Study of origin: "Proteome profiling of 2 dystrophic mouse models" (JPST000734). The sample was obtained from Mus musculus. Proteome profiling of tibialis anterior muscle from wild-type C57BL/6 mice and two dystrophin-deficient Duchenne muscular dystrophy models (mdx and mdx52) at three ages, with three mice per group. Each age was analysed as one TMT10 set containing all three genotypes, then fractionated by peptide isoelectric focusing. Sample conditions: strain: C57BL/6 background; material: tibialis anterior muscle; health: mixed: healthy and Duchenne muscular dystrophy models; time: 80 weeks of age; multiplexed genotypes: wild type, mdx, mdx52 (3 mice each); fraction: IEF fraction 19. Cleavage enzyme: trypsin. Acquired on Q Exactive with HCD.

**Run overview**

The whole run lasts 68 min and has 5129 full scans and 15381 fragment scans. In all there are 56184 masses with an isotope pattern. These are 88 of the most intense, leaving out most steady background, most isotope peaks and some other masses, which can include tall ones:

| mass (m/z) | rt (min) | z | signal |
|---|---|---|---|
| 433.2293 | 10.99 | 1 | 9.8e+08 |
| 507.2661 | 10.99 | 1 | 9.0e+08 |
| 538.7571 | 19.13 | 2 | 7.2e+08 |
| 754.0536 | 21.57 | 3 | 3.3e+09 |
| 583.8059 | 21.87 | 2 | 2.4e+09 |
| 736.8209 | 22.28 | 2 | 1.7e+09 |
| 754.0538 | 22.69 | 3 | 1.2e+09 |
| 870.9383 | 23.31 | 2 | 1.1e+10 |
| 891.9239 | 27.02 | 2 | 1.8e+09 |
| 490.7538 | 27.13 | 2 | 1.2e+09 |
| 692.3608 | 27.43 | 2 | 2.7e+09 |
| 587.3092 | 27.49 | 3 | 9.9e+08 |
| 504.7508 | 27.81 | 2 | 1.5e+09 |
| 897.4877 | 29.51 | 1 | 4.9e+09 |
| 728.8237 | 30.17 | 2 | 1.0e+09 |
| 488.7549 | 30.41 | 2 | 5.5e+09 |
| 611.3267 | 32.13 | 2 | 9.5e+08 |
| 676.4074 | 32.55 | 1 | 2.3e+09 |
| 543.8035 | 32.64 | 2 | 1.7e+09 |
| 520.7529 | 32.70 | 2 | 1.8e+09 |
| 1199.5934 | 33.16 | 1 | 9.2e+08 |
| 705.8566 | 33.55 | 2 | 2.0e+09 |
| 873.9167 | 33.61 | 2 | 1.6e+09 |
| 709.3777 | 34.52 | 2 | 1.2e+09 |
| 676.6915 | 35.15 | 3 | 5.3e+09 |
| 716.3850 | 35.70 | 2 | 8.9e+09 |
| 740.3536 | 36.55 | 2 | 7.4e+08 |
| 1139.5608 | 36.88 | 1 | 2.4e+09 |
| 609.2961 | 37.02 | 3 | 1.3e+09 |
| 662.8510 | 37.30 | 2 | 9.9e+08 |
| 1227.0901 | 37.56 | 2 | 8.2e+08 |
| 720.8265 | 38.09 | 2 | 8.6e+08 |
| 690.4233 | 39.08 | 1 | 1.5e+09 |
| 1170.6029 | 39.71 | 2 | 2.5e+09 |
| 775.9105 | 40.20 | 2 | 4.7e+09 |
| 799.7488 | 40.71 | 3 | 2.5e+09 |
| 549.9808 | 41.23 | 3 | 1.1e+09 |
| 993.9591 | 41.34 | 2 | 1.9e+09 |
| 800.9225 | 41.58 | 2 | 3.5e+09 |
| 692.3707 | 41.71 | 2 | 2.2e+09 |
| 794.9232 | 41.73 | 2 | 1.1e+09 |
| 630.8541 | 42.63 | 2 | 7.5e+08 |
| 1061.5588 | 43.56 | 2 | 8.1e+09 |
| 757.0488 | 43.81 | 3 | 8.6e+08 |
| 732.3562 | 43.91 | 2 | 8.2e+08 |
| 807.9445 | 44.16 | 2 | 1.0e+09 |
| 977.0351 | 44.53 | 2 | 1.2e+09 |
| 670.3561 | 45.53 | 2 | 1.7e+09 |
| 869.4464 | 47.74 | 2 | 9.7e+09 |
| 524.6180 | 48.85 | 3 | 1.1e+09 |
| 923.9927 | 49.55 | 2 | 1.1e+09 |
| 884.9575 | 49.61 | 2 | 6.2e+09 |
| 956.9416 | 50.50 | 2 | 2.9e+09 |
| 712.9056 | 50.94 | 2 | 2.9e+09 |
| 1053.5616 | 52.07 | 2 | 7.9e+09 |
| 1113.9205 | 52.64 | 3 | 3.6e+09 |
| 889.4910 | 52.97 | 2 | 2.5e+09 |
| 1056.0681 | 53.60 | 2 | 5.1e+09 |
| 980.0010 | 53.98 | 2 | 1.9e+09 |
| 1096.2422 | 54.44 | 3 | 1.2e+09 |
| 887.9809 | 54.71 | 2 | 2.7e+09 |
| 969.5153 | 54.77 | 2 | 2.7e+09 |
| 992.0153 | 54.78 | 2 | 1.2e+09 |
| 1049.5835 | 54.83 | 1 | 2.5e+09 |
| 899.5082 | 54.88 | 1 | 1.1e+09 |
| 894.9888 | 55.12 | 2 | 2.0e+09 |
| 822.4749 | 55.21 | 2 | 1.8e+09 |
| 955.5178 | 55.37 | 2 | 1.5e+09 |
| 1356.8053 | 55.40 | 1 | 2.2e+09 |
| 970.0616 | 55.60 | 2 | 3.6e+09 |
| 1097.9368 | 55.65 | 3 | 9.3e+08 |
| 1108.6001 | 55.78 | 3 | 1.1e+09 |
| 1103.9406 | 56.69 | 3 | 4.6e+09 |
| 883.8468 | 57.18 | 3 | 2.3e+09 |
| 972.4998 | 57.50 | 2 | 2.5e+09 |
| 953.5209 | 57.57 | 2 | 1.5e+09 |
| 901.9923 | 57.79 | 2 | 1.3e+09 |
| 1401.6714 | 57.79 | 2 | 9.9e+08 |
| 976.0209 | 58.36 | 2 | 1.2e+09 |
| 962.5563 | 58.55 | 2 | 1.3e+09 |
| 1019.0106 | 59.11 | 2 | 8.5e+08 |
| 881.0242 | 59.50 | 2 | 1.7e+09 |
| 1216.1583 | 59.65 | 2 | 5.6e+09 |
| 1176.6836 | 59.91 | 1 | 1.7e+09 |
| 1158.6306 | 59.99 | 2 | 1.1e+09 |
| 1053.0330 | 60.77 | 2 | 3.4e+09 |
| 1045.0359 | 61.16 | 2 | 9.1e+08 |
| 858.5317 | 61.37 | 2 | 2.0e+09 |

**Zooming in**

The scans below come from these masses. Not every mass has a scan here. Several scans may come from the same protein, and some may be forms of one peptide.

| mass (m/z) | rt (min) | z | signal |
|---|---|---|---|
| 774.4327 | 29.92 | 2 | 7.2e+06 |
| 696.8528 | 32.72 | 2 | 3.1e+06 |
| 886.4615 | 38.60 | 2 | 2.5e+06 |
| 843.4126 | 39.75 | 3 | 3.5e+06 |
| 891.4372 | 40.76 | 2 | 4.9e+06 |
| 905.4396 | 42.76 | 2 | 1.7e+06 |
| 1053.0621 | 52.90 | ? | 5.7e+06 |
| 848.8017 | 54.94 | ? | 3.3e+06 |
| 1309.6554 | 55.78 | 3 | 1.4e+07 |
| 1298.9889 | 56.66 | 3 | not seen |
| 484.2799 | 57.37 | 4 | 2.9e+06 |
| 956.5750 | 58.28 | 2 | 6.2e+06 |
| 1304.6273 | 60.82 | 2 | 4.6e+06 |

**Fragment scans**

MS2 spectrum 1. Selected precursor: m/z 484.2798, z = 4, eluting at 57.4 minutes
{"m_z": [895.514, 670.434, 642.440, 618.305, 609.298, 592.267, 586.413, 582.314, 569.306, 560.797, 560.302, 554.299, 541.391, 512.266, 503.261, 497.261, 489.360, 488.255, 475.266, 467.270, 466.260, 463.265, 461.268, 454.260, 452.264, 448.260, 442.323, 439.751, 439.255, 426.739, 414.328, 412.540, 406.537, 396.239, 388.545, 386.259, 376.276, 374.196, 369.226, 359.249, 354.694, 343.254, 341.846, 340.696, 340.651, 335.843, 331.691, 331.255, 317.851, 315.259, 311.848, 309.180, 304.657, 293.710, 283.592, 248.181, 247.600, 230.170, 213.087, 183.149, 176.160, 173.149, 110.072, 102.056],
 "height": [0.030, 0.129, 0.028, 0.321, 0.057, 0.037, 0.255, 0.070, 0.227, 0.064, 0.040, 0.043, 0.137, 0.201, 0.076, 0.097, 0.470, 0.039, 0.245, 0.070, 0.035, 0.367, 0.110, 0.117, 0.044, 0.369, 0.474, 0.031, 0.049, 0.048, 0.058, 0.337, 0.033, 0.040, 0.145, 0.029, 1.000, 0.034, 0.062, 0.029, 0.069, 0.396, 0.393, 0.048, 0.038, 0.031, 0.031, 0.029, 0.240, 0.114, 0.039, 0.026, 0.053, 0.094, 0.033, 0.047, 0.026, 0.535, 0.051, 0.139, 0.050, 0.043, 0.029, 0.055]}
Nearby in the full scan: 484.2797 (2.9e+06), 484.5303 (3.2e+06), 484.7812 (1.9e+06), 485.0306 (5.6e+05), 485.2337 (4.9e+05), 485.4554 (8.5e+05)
Proposed sequence: unassigned

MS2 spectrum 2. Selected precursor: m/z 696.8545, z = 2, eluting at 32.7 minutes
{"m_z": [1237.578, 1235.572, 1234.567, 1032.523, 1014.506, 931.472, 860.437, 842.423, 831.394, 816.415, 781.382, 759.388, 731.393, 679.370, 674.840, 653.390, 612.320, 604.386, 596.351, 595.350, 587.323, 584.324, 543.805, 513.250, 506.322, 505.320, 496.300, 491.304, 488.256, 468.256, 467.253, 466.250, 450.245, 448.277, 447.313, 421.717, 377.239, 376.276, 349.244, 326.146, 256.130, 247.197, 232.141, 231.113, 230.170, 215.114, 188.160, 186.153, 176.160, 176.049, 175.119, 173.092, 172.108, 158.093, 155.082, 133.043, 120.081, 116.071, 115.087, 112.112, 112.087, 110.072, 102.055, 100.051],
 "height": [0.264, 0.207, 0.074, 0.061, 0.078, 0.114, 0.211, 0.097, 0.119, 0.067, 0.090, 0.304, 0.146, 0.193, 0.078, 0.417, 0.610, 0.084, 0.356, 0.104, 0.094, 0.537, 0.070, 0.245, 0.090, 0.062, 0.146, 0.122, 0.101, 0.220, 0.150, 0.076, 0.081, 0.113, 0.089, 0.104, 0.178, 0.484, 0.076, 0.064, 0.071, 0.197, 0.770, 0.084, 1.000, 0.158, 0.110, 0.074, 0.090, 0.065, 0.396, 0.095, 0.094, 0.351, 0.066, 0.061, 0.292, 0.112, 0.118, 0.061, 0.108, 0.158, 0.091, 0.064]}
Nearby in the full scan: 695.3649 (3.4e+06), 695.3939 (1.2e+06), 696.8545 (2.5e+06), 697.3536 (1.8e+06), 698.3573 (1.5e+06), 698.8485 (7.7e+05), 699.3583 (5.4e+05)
Proposed sequence: (+229.16)-GD(-18.01)EVFTATEGR
Chance of being right: 75%
Lower-ranked matches: (+229.16)-GDE(-18.01)VFTATEGR (15%)
The site of the modification is ambiguous.
Protein: Myosin-binding protein C, fast-type (Mybpc2, Q5XKE0)
Fragment annotation (first sequence): y(1) 175.119; y(2) 232.141; y(7) 781.382; b(3) 513.250; b(4) 612.320; b(5) 759.388; b(6) 860.437; b(7) 931.472; b(8) 1032.523; y(1)-NH3 158.093; y(2)-NH3 215.114; b(6)-H2O 842.423; b(8)-H2O 1014.506; a(4) 584.324; a(5) 731.393; imm E 102.055; imm R-NH3 112.087; imm F 120.081; tag ion 230.170

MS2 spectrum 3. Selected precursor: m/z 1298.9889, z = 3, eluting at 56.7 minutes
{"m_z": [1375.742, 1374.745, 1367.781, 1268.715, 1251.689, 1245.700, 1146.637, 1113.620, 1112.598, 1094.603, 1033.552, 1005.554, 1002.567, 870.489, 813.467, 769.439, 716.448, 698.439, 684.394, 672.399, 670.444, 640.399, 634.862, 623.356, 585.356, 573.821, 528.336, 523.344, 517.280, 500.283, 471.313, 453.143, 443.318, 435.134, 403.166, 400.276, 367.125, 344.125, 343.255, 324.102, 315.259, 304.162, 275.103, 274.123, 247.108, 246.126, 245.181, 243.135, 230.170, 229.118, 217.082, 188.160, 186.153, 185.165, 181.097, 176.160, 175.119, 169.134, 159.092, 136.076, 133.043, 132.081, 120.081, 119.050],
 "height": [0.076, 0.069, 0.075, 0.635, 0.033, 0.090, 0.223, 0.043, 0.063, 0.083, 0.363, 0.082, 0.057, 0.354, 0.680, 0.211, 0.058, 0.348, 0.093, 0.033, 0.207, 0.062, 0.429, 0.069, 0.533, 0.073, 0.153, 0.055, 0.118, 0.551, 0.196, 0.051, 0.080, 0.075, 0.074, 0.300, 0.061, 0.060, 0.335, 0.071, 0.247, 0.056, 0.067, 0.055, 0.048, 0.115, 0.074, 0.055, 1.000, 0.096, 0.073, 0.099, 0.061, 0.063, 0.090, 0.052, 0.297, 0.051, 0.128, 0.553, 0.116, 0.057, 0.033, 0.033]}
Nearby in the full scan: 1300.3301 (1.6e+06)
Proposed sequence: (+229.16)-IGAGGIDGYLVEYC(+57.02)LEGSEEWVPANK(+229.16)EPVER
Chance of being right: 99%
Protein: Myosin-binding protein C, fast-type (Mybpc2, Q5XKE0)
Fragment annotation: y(1) 175.119; y(2) 304.162; y(4) 500.283; y(9) 1268.715; y(9) 2+ 634.862; y(10) 1367.781; y(10) 2+ 684.394; b(1) 343.255; b(2) 400.276; b(3) 471.313; b(4) 528.336; b(5) 585.356; b(6) 698.439; b(7) 813.467; b(8) 870.489; b(9) 1033.552; b(10) 1146.637; b(11) 1245.700; b(12) 1374.745; y(9)-NH3 1251.689; a(1) 315.259; a(3) 443.318; a(6) 670.444; a(9) 1005.554; int. SE 217.082; int. ID 229.118; int. LE 243.135; int. C(+57.02)L-CO 246.126; int. C(+57.02)L 274.123; int. YC(+57.02) 324.102; int. C(+57.02)LE 403.166; int. EYC(+57.02)-H2O 435.134; int. EYC(+57.02) 453.143; int. PANK(+229.16) 640.399; int. PANK(+229.16)E 769.439; imm C(cam) 133.043; imm Y 136.076; imm W 159.092; tag ion 230.170; b(12) isotope 1375.742

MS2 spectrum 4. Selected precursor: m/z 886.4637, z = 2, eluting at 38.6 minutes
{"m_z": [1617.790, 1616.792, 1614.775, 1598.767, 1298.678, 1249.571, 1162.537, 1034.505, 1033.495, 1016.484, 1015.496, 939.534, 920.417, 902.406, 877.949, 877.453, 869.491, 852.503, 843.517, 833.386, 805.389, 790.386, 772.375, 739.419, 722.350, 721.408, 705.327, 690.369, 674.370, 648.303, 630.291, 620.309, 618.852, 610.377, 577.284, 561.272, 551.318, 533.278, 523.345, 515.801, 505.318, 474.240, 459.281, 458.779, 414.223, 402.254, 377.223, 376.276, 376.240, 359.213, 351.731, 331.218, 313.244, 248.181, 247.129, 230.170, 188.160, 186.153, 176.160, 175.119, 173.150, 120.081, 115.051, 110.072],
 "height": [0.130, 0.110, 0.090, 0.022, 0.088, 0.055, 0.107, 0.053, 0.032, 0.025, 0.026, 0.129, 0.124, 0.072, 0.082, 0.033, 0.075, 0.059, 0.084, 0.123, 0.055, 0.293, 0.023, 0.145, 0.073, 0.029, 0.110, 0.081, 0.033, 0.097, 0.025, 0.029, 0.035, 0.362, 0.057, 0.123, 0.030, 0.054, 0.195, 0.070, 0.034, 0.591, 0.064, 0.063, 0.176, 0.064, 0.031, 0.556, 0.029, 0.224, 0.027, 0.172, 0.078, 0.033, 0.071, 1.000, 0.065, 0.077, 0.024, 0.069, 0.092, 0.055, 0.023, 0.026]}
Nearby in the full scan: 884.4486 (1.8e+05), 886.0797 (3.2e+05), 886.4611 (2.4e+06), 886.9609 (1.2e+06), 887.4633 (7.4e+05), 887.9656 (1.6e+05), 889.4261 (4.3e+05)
Proposed sequence: (+229.16)-Q(+0.98)DSSGQSLESFK(+229.16)
Chance of being right: 99%
Protein: Myosin-binding protein C, fast-type (Mybpc2, Q5XKE0)
Fragment annotation: y(1) 376.276; y(2) 523.345; y(3) 610.377; y(4) 739.419; y(5) 852.503; y(6) 939.534; y(10) 1298.678; b(1) 359.213; b(2) 474.240; b(3) 561.272; b(4) 648.303; b(5) 705.327; b(6) 833.386; b(7) 920.417; b(8) 1033.495; b(9) 1162.537; b(10) 1249.571; y(4)-H2O 721.408; b(4)-H2O 630.291; b(7)-H2O 902.406; b(8)-H2O 1015.496; a(1) 331.218; a(3) 533.278; a(4) 620.309; a(6) 805.389; precursor-H2O 2+ 877.453; precursor-NH3 2+ 877.949; imm F 120.081; tag ion 230.170

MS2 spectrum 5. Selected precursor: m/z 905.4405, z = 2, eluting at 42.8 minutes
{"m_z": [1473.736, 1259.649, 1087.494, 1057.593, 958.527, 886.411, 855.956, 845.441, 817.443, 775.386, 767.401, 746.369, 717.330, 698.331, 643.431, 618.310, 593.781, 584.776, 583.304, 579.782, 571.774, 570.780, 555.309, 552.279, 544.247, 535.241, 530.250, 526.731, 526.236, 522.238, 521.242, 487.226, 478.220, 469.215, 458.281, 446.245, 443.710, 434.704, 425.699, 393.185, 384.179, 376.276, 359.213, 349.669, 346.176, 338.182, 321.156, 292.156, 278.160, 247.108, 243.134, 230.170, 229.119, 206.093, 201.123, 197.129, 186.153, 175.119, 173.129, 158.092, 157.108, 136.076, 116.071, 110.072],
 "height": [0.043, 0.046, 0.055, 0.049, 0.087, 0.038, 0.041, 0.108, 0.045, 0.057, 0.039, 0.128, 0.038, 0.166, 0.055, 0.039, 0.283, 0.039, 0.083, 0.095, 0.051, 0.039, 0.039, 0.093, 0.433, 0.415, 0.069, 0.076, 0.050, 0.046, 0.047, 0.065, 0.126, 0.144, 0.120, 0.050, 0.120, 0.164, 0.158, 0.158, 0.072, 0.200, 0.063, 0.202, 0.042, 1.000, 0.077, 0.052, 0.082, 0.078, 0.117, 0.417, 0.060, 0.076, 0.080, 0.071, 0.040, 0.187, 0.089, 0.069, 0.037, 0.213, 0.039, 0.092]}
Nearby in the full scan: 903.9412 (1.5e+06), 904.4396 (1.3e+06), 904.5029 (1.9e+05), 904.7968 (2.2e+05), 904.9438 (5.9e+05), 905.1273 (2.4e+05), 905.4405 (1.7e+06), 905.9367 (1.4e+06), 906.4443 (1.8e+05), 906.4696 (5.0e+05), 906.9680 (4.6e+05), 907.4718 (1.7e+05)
Proposed sequence: (+229.16)-ESHDSTSNVYTVEL
Chance of being right: 99%
Protein: Myosin-binding protein C, fast-type (Mybpc2, Q5XKE0)
Fragment annotation: b(1) 359.213; b(2) 446.245; b(3) 583.304; b(4) 698.331; b(6) 886.411; b(7) 2+ 487.226; b(8) 1087.494; b(8) 2+ 544.247; b(9) 2+ 593.781; y(2)-H2O 243.134; b(7)-H2O 2+ 478.220; b(8)-H2O 2+ 535.241; b(9)-H2O 2+ 584.776; b(11)-NH3 2+ 717.330; a(3) 555.309; imm H 110.072; imm Y 136.076; tag ion 230.170

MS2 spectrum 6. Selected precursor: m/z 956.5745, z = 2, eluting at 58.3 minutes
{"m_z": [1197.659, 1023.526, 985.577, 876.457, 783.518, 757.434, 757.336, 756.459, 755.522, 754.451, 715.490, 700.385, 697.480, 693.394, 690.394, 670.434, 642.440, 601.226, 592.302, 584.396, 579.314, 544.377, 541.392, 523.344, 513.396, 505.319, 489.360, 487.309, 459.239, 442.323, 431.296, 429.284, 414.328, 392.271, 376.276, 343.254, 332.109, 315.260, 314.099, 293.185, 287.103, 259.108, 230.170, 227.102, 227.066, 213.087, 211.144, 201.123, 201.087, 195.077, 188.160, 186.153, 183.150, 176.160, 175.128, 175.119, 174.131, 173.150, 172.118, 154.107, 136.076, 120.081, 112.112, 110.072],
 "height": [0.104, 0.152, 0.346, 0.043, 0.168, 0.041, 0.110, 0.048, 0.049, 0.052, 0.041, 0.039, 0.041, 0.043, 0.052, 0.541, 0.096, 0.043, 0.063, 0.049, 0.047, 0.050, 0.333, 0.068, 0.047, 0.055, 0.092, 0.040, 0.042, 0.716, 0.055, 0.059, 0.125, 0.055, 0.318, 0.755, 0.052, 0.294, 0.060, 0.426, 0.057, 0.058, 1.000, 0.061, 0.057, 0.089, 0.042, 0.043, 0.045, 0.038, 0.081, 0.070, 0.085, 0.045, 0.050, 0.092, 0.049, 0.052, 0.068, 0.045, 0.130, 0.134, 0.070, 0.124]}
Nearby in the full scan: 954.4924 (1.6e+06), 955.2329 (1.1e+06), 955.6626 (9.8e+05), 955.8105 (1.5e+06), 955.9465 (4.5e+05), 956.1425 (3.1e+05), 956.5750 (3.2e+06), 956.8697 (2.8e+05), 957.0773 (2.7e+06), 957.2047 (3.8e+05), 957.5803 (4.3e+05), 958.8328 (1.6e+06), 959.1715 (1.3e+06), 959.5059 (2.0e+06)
Proposed sequence: (+229.16)-LVVEISDPDLP(+15.99)LK(+229.16)
Chance of being right: 75%
Lower-ranked matches: other (25%)
Protein: Myosin-binding protein C, fast-type (Mybpc2, Q5XKE0), if the peptide is right
Fragment annotation: y(1) 376.276; y(2) 489.360; y(4) 715.490; b(1) 343.254; b(2) 442.323; b(3) 541.392; b(4) 670.434; b(5) 783.518; b(7) 985.577; b(9) 1197.659; y(3)-H2O 584.396; y(4)-H2O 697.480; a(1) 315.260; a(2) 414.328; a(3) 513.396; a(4) 642.440; a(5) 755.522; int. IS 201.123; int. DP 213.087; tag ion 230.170

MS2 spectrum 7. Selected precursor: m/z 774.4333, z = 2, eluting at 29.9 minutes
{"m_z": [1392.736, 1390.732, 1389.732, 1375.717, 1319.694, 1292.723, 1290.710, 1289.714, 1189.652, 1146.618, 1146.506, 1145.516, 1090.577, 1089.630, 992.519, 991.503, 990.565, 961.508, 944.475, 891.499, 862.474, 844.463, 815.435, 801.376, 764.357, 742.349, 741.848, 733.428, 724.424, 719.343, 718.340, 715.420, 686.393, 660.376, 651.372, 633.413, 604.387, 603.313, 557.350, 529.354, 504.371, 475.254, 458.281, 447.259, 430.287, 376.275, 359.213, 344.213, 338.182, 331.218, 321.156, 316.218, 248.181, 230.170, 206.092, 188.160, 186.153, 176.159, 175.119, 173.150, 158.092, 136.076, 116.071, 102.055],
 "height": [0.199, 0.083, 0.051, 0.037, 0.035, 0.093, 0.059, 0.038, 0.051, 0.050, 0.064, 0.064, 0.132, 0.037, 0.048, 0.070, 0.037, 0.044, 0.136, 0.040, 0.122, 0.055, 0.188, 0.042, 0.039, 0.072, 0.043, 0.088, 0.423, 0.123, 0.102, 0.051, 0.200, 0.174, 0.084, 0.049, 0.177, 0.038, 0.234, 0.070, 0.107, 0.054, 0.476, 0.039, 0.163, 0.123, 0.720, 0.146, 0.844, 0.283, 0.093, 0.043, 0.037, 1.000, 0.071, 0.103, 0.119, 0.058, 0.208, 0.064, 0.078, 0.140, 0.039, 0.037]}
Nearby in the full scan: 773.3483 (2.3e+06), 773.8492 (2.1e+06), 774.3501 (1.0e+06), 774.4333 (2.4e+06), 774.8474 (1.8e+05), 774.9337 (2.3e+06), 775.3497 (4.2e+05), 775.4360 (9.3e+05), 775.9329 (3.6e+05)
Proposed sequence: (+229.16)-EVVEEEK(+100.02)K(+229.16)
Chance of being right: 90%
Protein: Myosin-binding protein C, fast-type (Mybpc2, Q5XKE0)
Fragment annotation: y(1) 376.275; y(2) 604.387; y(3) 733.428; y(4) 862.474; y(6) 1090.577; y(7) 1189.652; b(1) 359.213; b(2) 458.281; b(3) 557.350; b(4) 686.393; b(5) 815.435; b(6) 944.475; y(3)-H2O 715.420; y(4)-H2O 844.463; a(1) 331.218; a(2) 430.287; a(3) 529.354; imm E 102.055; tag ion 230.170

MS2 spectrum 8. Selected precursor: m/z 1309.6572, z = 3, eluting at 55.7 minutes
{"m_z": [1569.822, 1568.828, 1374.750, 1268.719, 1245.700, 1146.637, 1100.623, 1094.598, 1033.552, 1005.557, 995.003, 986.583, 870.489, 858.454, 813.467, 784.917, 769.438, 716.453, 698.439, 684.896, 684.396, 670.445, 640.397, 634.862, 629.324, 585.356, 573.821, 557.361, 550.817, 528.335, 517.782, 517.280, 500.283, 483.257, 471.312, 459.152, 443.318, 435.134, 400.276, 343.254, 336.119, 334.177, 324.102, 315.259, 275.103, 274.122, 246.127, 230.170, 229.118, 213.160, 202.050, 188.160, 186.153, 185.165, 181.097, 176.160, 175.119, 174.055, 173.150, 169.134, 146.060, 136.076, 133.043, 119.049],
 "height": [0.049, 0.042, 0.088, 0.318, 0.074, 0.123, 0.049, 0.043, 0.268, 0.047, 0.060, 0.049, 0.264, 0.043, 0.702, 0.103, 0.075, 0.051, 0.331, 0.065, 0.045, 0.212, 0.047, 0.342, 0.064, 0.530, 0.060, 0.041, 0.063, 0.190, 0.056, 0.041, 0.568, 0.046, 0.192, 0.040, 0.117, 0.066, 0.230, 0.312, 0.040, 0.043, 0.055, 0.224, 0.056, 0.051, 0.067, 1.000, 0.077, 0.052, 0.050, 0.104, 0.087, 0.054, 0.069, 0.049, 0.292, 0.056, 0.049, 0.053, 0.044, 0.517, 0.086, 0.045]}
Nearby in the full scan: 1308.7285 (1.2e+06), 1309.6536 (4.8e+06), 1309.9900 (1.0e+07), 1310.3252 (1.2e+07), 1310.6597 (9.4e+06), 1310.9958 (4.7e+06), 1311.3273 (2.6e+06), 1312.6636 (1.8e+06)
Relative to scan 3, the neutral mass is about 32.00 Da heavier. Shared peaks include scan 3's b(10), b(11), b(12), y(1), y(4), y(9), y(9) 2+ and y(10) 2+.
Proposed sequence: (+229.16)-IGAGGIDGYLVEYC(+57.02)LEGSEEW(+31.99)VPANK(+229.16)EPVER
Chance of being right: 85%
Lower-ranked matches: other (15%)
Protein: Myosin-binding protein C, fast-type (Mybpc2, Q5XKE0)
Fragment annotation: y(1) 175.119; y(4) 500.283; y(5) 629.324; y(6) 986.583; y(7) 1100.623; y(7) 2+ 550.817; y(9) 1268.719; y(9) 2+ 634.862; y(10) 2+ 684.396; b(1) 343.254; b(2) 400.276; b(3) 471.312; b(4) 528.335; b(5) 585.356; b(6) 698.439; b(7) 813.467; b(8) 870.489; b(9) 1033.552; b(10) 1146.637; b(11) 1245.700; b(12) 1374.750; y(4)-NH3 483.257; y(11)-NH3 1568.828; y(11)-NH3 2+ 784.917; a(1) 315.259; a(3) 443.318; a(5) 557.361; a(6) 670.445; a(9) 1005.557; int. LV-CO 185.165; int. LV 213.160; int. ID 229.118; int. C(+57.02)L-CO 246.127; int. C(+57.02)L 274.122; int. YC(+57.02) 324.102; int. GYL 334.177; int. DGY 336.119; int. PANK(+229.16) 640.397; int. PANK(+229.16)E 769.438; imm C(cam) 133.043; imm Y 136.076; tag ion 230.170; y(10) 2+ isotope 684.896; y(11)-NH3 isotope 1569.822

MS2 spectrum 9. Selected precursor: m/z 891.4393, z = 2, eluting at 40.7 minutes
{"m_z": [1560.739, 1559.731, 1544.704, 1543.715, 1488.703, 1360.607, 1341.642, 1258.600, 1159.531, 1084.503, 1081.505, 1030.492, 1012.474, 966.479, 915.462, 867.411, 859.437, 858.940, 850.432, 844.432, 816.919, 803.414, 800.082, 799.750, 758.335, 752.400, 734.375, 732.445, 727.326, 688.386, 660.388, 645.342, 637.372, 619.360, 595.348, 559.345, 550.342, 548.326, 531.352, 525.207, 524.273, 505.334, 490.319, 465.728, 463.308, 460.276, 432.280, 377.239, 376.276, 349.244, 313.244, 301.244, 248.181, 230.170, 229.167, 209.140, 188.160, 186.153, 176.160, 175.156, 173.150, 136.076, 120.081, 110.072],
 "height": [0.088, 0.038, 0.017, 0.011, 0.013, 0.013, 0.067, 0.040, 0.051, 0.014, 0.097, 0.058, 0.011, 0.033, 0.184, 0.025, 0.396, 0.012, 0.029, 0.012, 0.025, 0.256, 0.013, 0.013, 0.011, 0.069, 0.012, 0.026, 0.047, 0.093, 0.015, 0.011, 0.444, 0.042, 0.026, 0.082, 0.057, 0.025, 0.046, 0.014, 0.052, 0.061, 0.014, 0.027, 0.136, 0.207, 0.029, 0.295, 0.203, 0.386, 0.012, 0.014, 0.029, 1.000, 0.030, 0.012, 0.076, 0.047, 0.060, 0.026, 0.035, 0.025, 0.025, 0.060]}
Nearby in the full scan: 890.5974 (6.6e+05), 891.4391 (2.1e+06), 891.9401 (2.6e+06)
Proposed sequence: (+229.16)-FM(+15.99)VEDYDSSSK(+229.16)
Chance of being right: 99%
Protein: 1-phosphatidylinositol 4,5-bisphosphate phosphodiesterase delta-1 (Plcd1, Q8R3B1)
Fragment annotation: y(1) 376.276; y(2) 463.308; y(3) 550.342; y(4) 637.372; y(5) 752.400; y(6) 915.462; y(8) 1159.531; y(9) 1258.600; b(1) 377.239; b(2) 524.273; b(5) 867.411; y(4)-H2O 619.360; y(10)-CH4SO 1341.642; b(2)-CH4SO 460.276; b(3)-CH4SO 559.345; b(4)-CH4SO 688.386; b(4)-H2O 734.375; b(5)-CH4SO 803.414; b(6)-CH4SO 966.479; b(6)-H2O 1012.474; b(7)-CH4SO 1081.505; a(1) 349.244; a(3) 595.348; precursor-CH4SO 2+ 859.437; imm F 120.081; imm Y 136.076; tag ion 230.170

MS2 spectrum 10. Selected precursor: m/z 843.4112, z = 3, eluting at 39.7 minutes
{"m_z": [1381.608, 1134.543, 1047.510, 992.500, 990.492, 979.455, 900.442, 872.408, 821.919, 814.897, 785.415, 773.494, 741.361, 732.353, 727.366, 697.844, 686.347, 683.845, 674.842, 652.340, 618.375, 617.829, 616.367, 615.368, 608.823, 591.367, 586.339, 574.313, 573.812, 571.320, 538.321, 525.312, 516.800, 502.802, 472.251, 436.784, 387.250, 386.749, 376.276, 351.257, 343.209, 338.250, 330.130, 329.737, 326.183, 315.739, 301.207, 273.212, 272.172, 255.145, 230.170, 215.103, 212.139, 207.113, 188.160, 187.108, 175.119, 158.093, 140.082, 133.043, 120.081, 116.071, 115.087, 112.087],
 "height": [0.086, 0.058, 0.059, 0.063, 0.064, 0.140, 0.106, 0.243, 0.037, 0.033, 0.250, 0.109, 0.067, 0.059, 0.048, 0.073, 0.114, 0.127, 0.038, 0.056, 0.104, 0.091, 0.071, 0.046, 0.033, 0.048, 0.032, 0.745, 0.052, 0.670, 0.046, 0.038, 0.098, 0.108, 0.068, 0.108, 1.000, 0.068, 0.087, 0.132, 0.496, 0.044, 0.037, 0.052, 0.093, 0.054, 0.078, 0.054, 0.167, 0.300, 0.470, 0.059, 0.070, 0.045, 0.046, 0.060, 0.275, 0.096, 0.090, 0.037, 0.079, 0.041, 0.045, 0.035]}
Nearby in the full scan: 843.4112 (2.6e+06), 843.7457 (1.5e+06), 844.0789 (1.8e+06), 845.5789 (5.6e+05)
Proposed sequence: (+229.16)-AK(+229.16)DVC(+57.02)DSC(+57.02)SFN(+0.98)VDVEAPR
Chance of being right: 99%
Protein: Myosin-binding protein C, fast-type (Mybpc2, Q5XKE0)
Fragment annotation: y(1) 175.119; y(2) 272.172; y(3) 343.209; y(4) 472.251; y(5) 571.320; y(6) 686.347; y(7) 785.415; y(8) 900.442; y(9) 1047.510; y(10) 1134.543; y(12) 1381.608; b(1) 301.207; b(2) 2+ 329.737; b(3) 773.494; b(3) 2+ 387.250; b(4) 2+ 436.784; b(5) 2+ 516.800; b(6) 2+ 574.313; b(7) 2+ 617.829; b(8) 2+ 697.844; b(9) 2+ 741.361; b(10) 2+ 814.897; b(11) 2+ 872.408; b(13) 2+ 979.455; y(1)-NH3 158.093; y(2)-NH3 255.145; y(3)-NH3 326.183; b(7)-H2O 2+ 608.823; b(9)-H2O 2+ 732.353; a(1) 273.212; int. DV-CO 187.108; int. DV 215.103; int. N(+0.98)VD 330.130; imm R-NH3 112.087; imm F 120.081; imm C(cam) 133.043; tag ion 230.170

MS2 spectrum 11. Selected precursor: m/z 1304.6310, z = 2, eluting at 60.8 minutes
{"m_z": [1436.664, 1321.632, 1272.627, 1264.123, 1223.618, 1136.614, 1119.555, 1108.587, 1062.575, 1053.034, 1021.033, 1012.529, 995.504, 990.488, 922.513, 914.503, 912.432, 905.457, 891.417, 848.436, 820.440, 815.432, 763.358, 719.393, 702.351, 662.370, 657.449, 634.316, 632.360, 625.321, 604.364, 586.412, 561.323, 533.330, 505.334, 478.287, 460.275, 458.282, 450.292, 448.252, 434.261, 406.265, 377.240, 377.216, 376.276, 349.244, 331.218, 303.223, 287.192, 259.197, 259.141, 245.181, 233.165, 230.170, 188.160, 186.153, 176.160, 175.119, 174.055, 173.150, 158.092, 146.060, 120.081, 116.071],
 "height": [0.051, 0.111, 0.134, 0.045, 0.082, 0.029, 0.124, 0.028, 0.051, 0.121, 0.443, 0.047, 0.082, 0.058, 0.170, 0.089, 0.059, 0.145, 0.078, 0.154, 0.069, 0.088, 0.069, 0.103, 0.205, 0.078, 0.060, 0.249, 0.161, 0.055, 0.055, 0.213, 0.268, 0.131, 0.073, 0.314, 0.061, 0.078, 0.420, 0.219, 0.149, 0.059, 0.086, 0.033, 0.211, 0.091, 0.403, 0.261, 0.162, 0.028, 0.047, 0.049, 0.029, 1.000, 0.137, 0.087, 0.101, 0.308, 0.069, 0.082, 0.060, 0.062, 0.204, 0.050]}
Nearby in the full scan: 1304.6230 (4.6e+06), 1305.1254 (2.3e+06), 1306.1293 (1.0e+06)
Proposed sequence: (+229.16)-TFM(+15.99)ASEFLDW(+31.99)LVQEGEATTR
Chance of being right: 90%
Protein: DEP domain-containing mTOR-interacting protein (Deptor, Q570Y9)
Fragment annotation: y(1) 175.119; y(3) 377.216; y(4) 448.252; y(6) 634.316; y(7) 763.358; y(8) 891.417; y(9) 990.488; y(11) 1321.632; y(12) 1436.664; b(1) 331.218; b(2) 478.287; b(3) 625.321; b(6) 912.432; y(1)-NH3 158.092; y(2)-NH3 259.141; b(2)-H2O 460.275; b(3)-CH4SO 561.323; b(4)-CH4SO 632.360; b(5)-CH4SO 719.393; b(6)-CH4SO 848.436; b(7)-CH4SO 995.504; b(8)-CH4SO 1108.587; b(9)-CH4SO 1223.618; a(1) 303.223; a(2) 450.292; precursor-CH4SO 2+ 1272.627; imm F 120.081; tag ion 230.170

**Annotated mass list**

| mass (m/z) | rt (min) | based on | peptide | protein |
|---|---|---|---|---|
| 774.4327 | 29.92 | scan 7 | (+229.16)-EVVEEEK(+100.02)K(+229.16) | Mybpc2 |
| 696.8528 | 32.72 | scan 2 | (+229.16)-GD(-18.01)EVFTATEGR (site uncertain) | Mybpc2 |
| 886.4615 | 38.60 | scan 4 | (+229.16)-Q(+0.98)DSSGQSLESFK(+229.16) | Mybpc2 |
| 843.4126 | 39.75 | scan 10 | (+229.16)-AK(+229.16)DVC(+57.02)DSC(+57.02)SFN(+0.98)VDVEAPR | Mybpc2 |
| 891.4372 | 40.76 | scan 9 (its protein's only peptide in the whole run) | (+229.16)-FM(+15.99)VEDYDSSSK(+229.16) | Plcd1 (rests on one peptide) |
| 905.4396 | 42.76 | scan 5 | (+229.16)-ESHDSTSNVYTVEL | Mybpc2 |
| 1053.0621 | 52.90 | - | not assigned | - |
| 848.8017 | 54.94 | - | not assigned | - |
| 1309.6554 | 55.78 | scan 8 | (+229.16)-IGAGGIDGYLVEYC(+57.02)LEGSEEW(+31.99)VPANK(+229.16)EPVER | Mybpc2 |
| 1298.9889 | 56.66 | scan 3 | (+229.16)-IGAGGIDGYLVEYC(+57.02)LEGSEEWVPANK(+229.16)EPVER | Mybpc2 |
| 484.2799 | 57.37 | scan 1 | not assigned | - |
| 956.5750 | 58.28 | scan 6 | (+229.16)-LVVEISDPDLP(+15.99)LK(+229.16) (uncertain) | Mybpc2, if the peptide is right |
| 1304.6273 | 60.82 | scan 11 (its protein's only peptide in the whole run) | (+229.16)-TFM(+15.99)ASEFLDW(+31.99)LVQEGEATTR | Deptor (rests on one peptide) |

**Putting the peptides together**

- Scans 2, 3, 4, 5, 7, 8 and 10: 6 peptides of Myosin-binding protein C, fast-type (Mybpc2, Q5XKE0). These scans cover residues 104-117, 136-165, 188-195, 576-586 and 758-788 of its 1136 residues. Scan 6 may belong here too.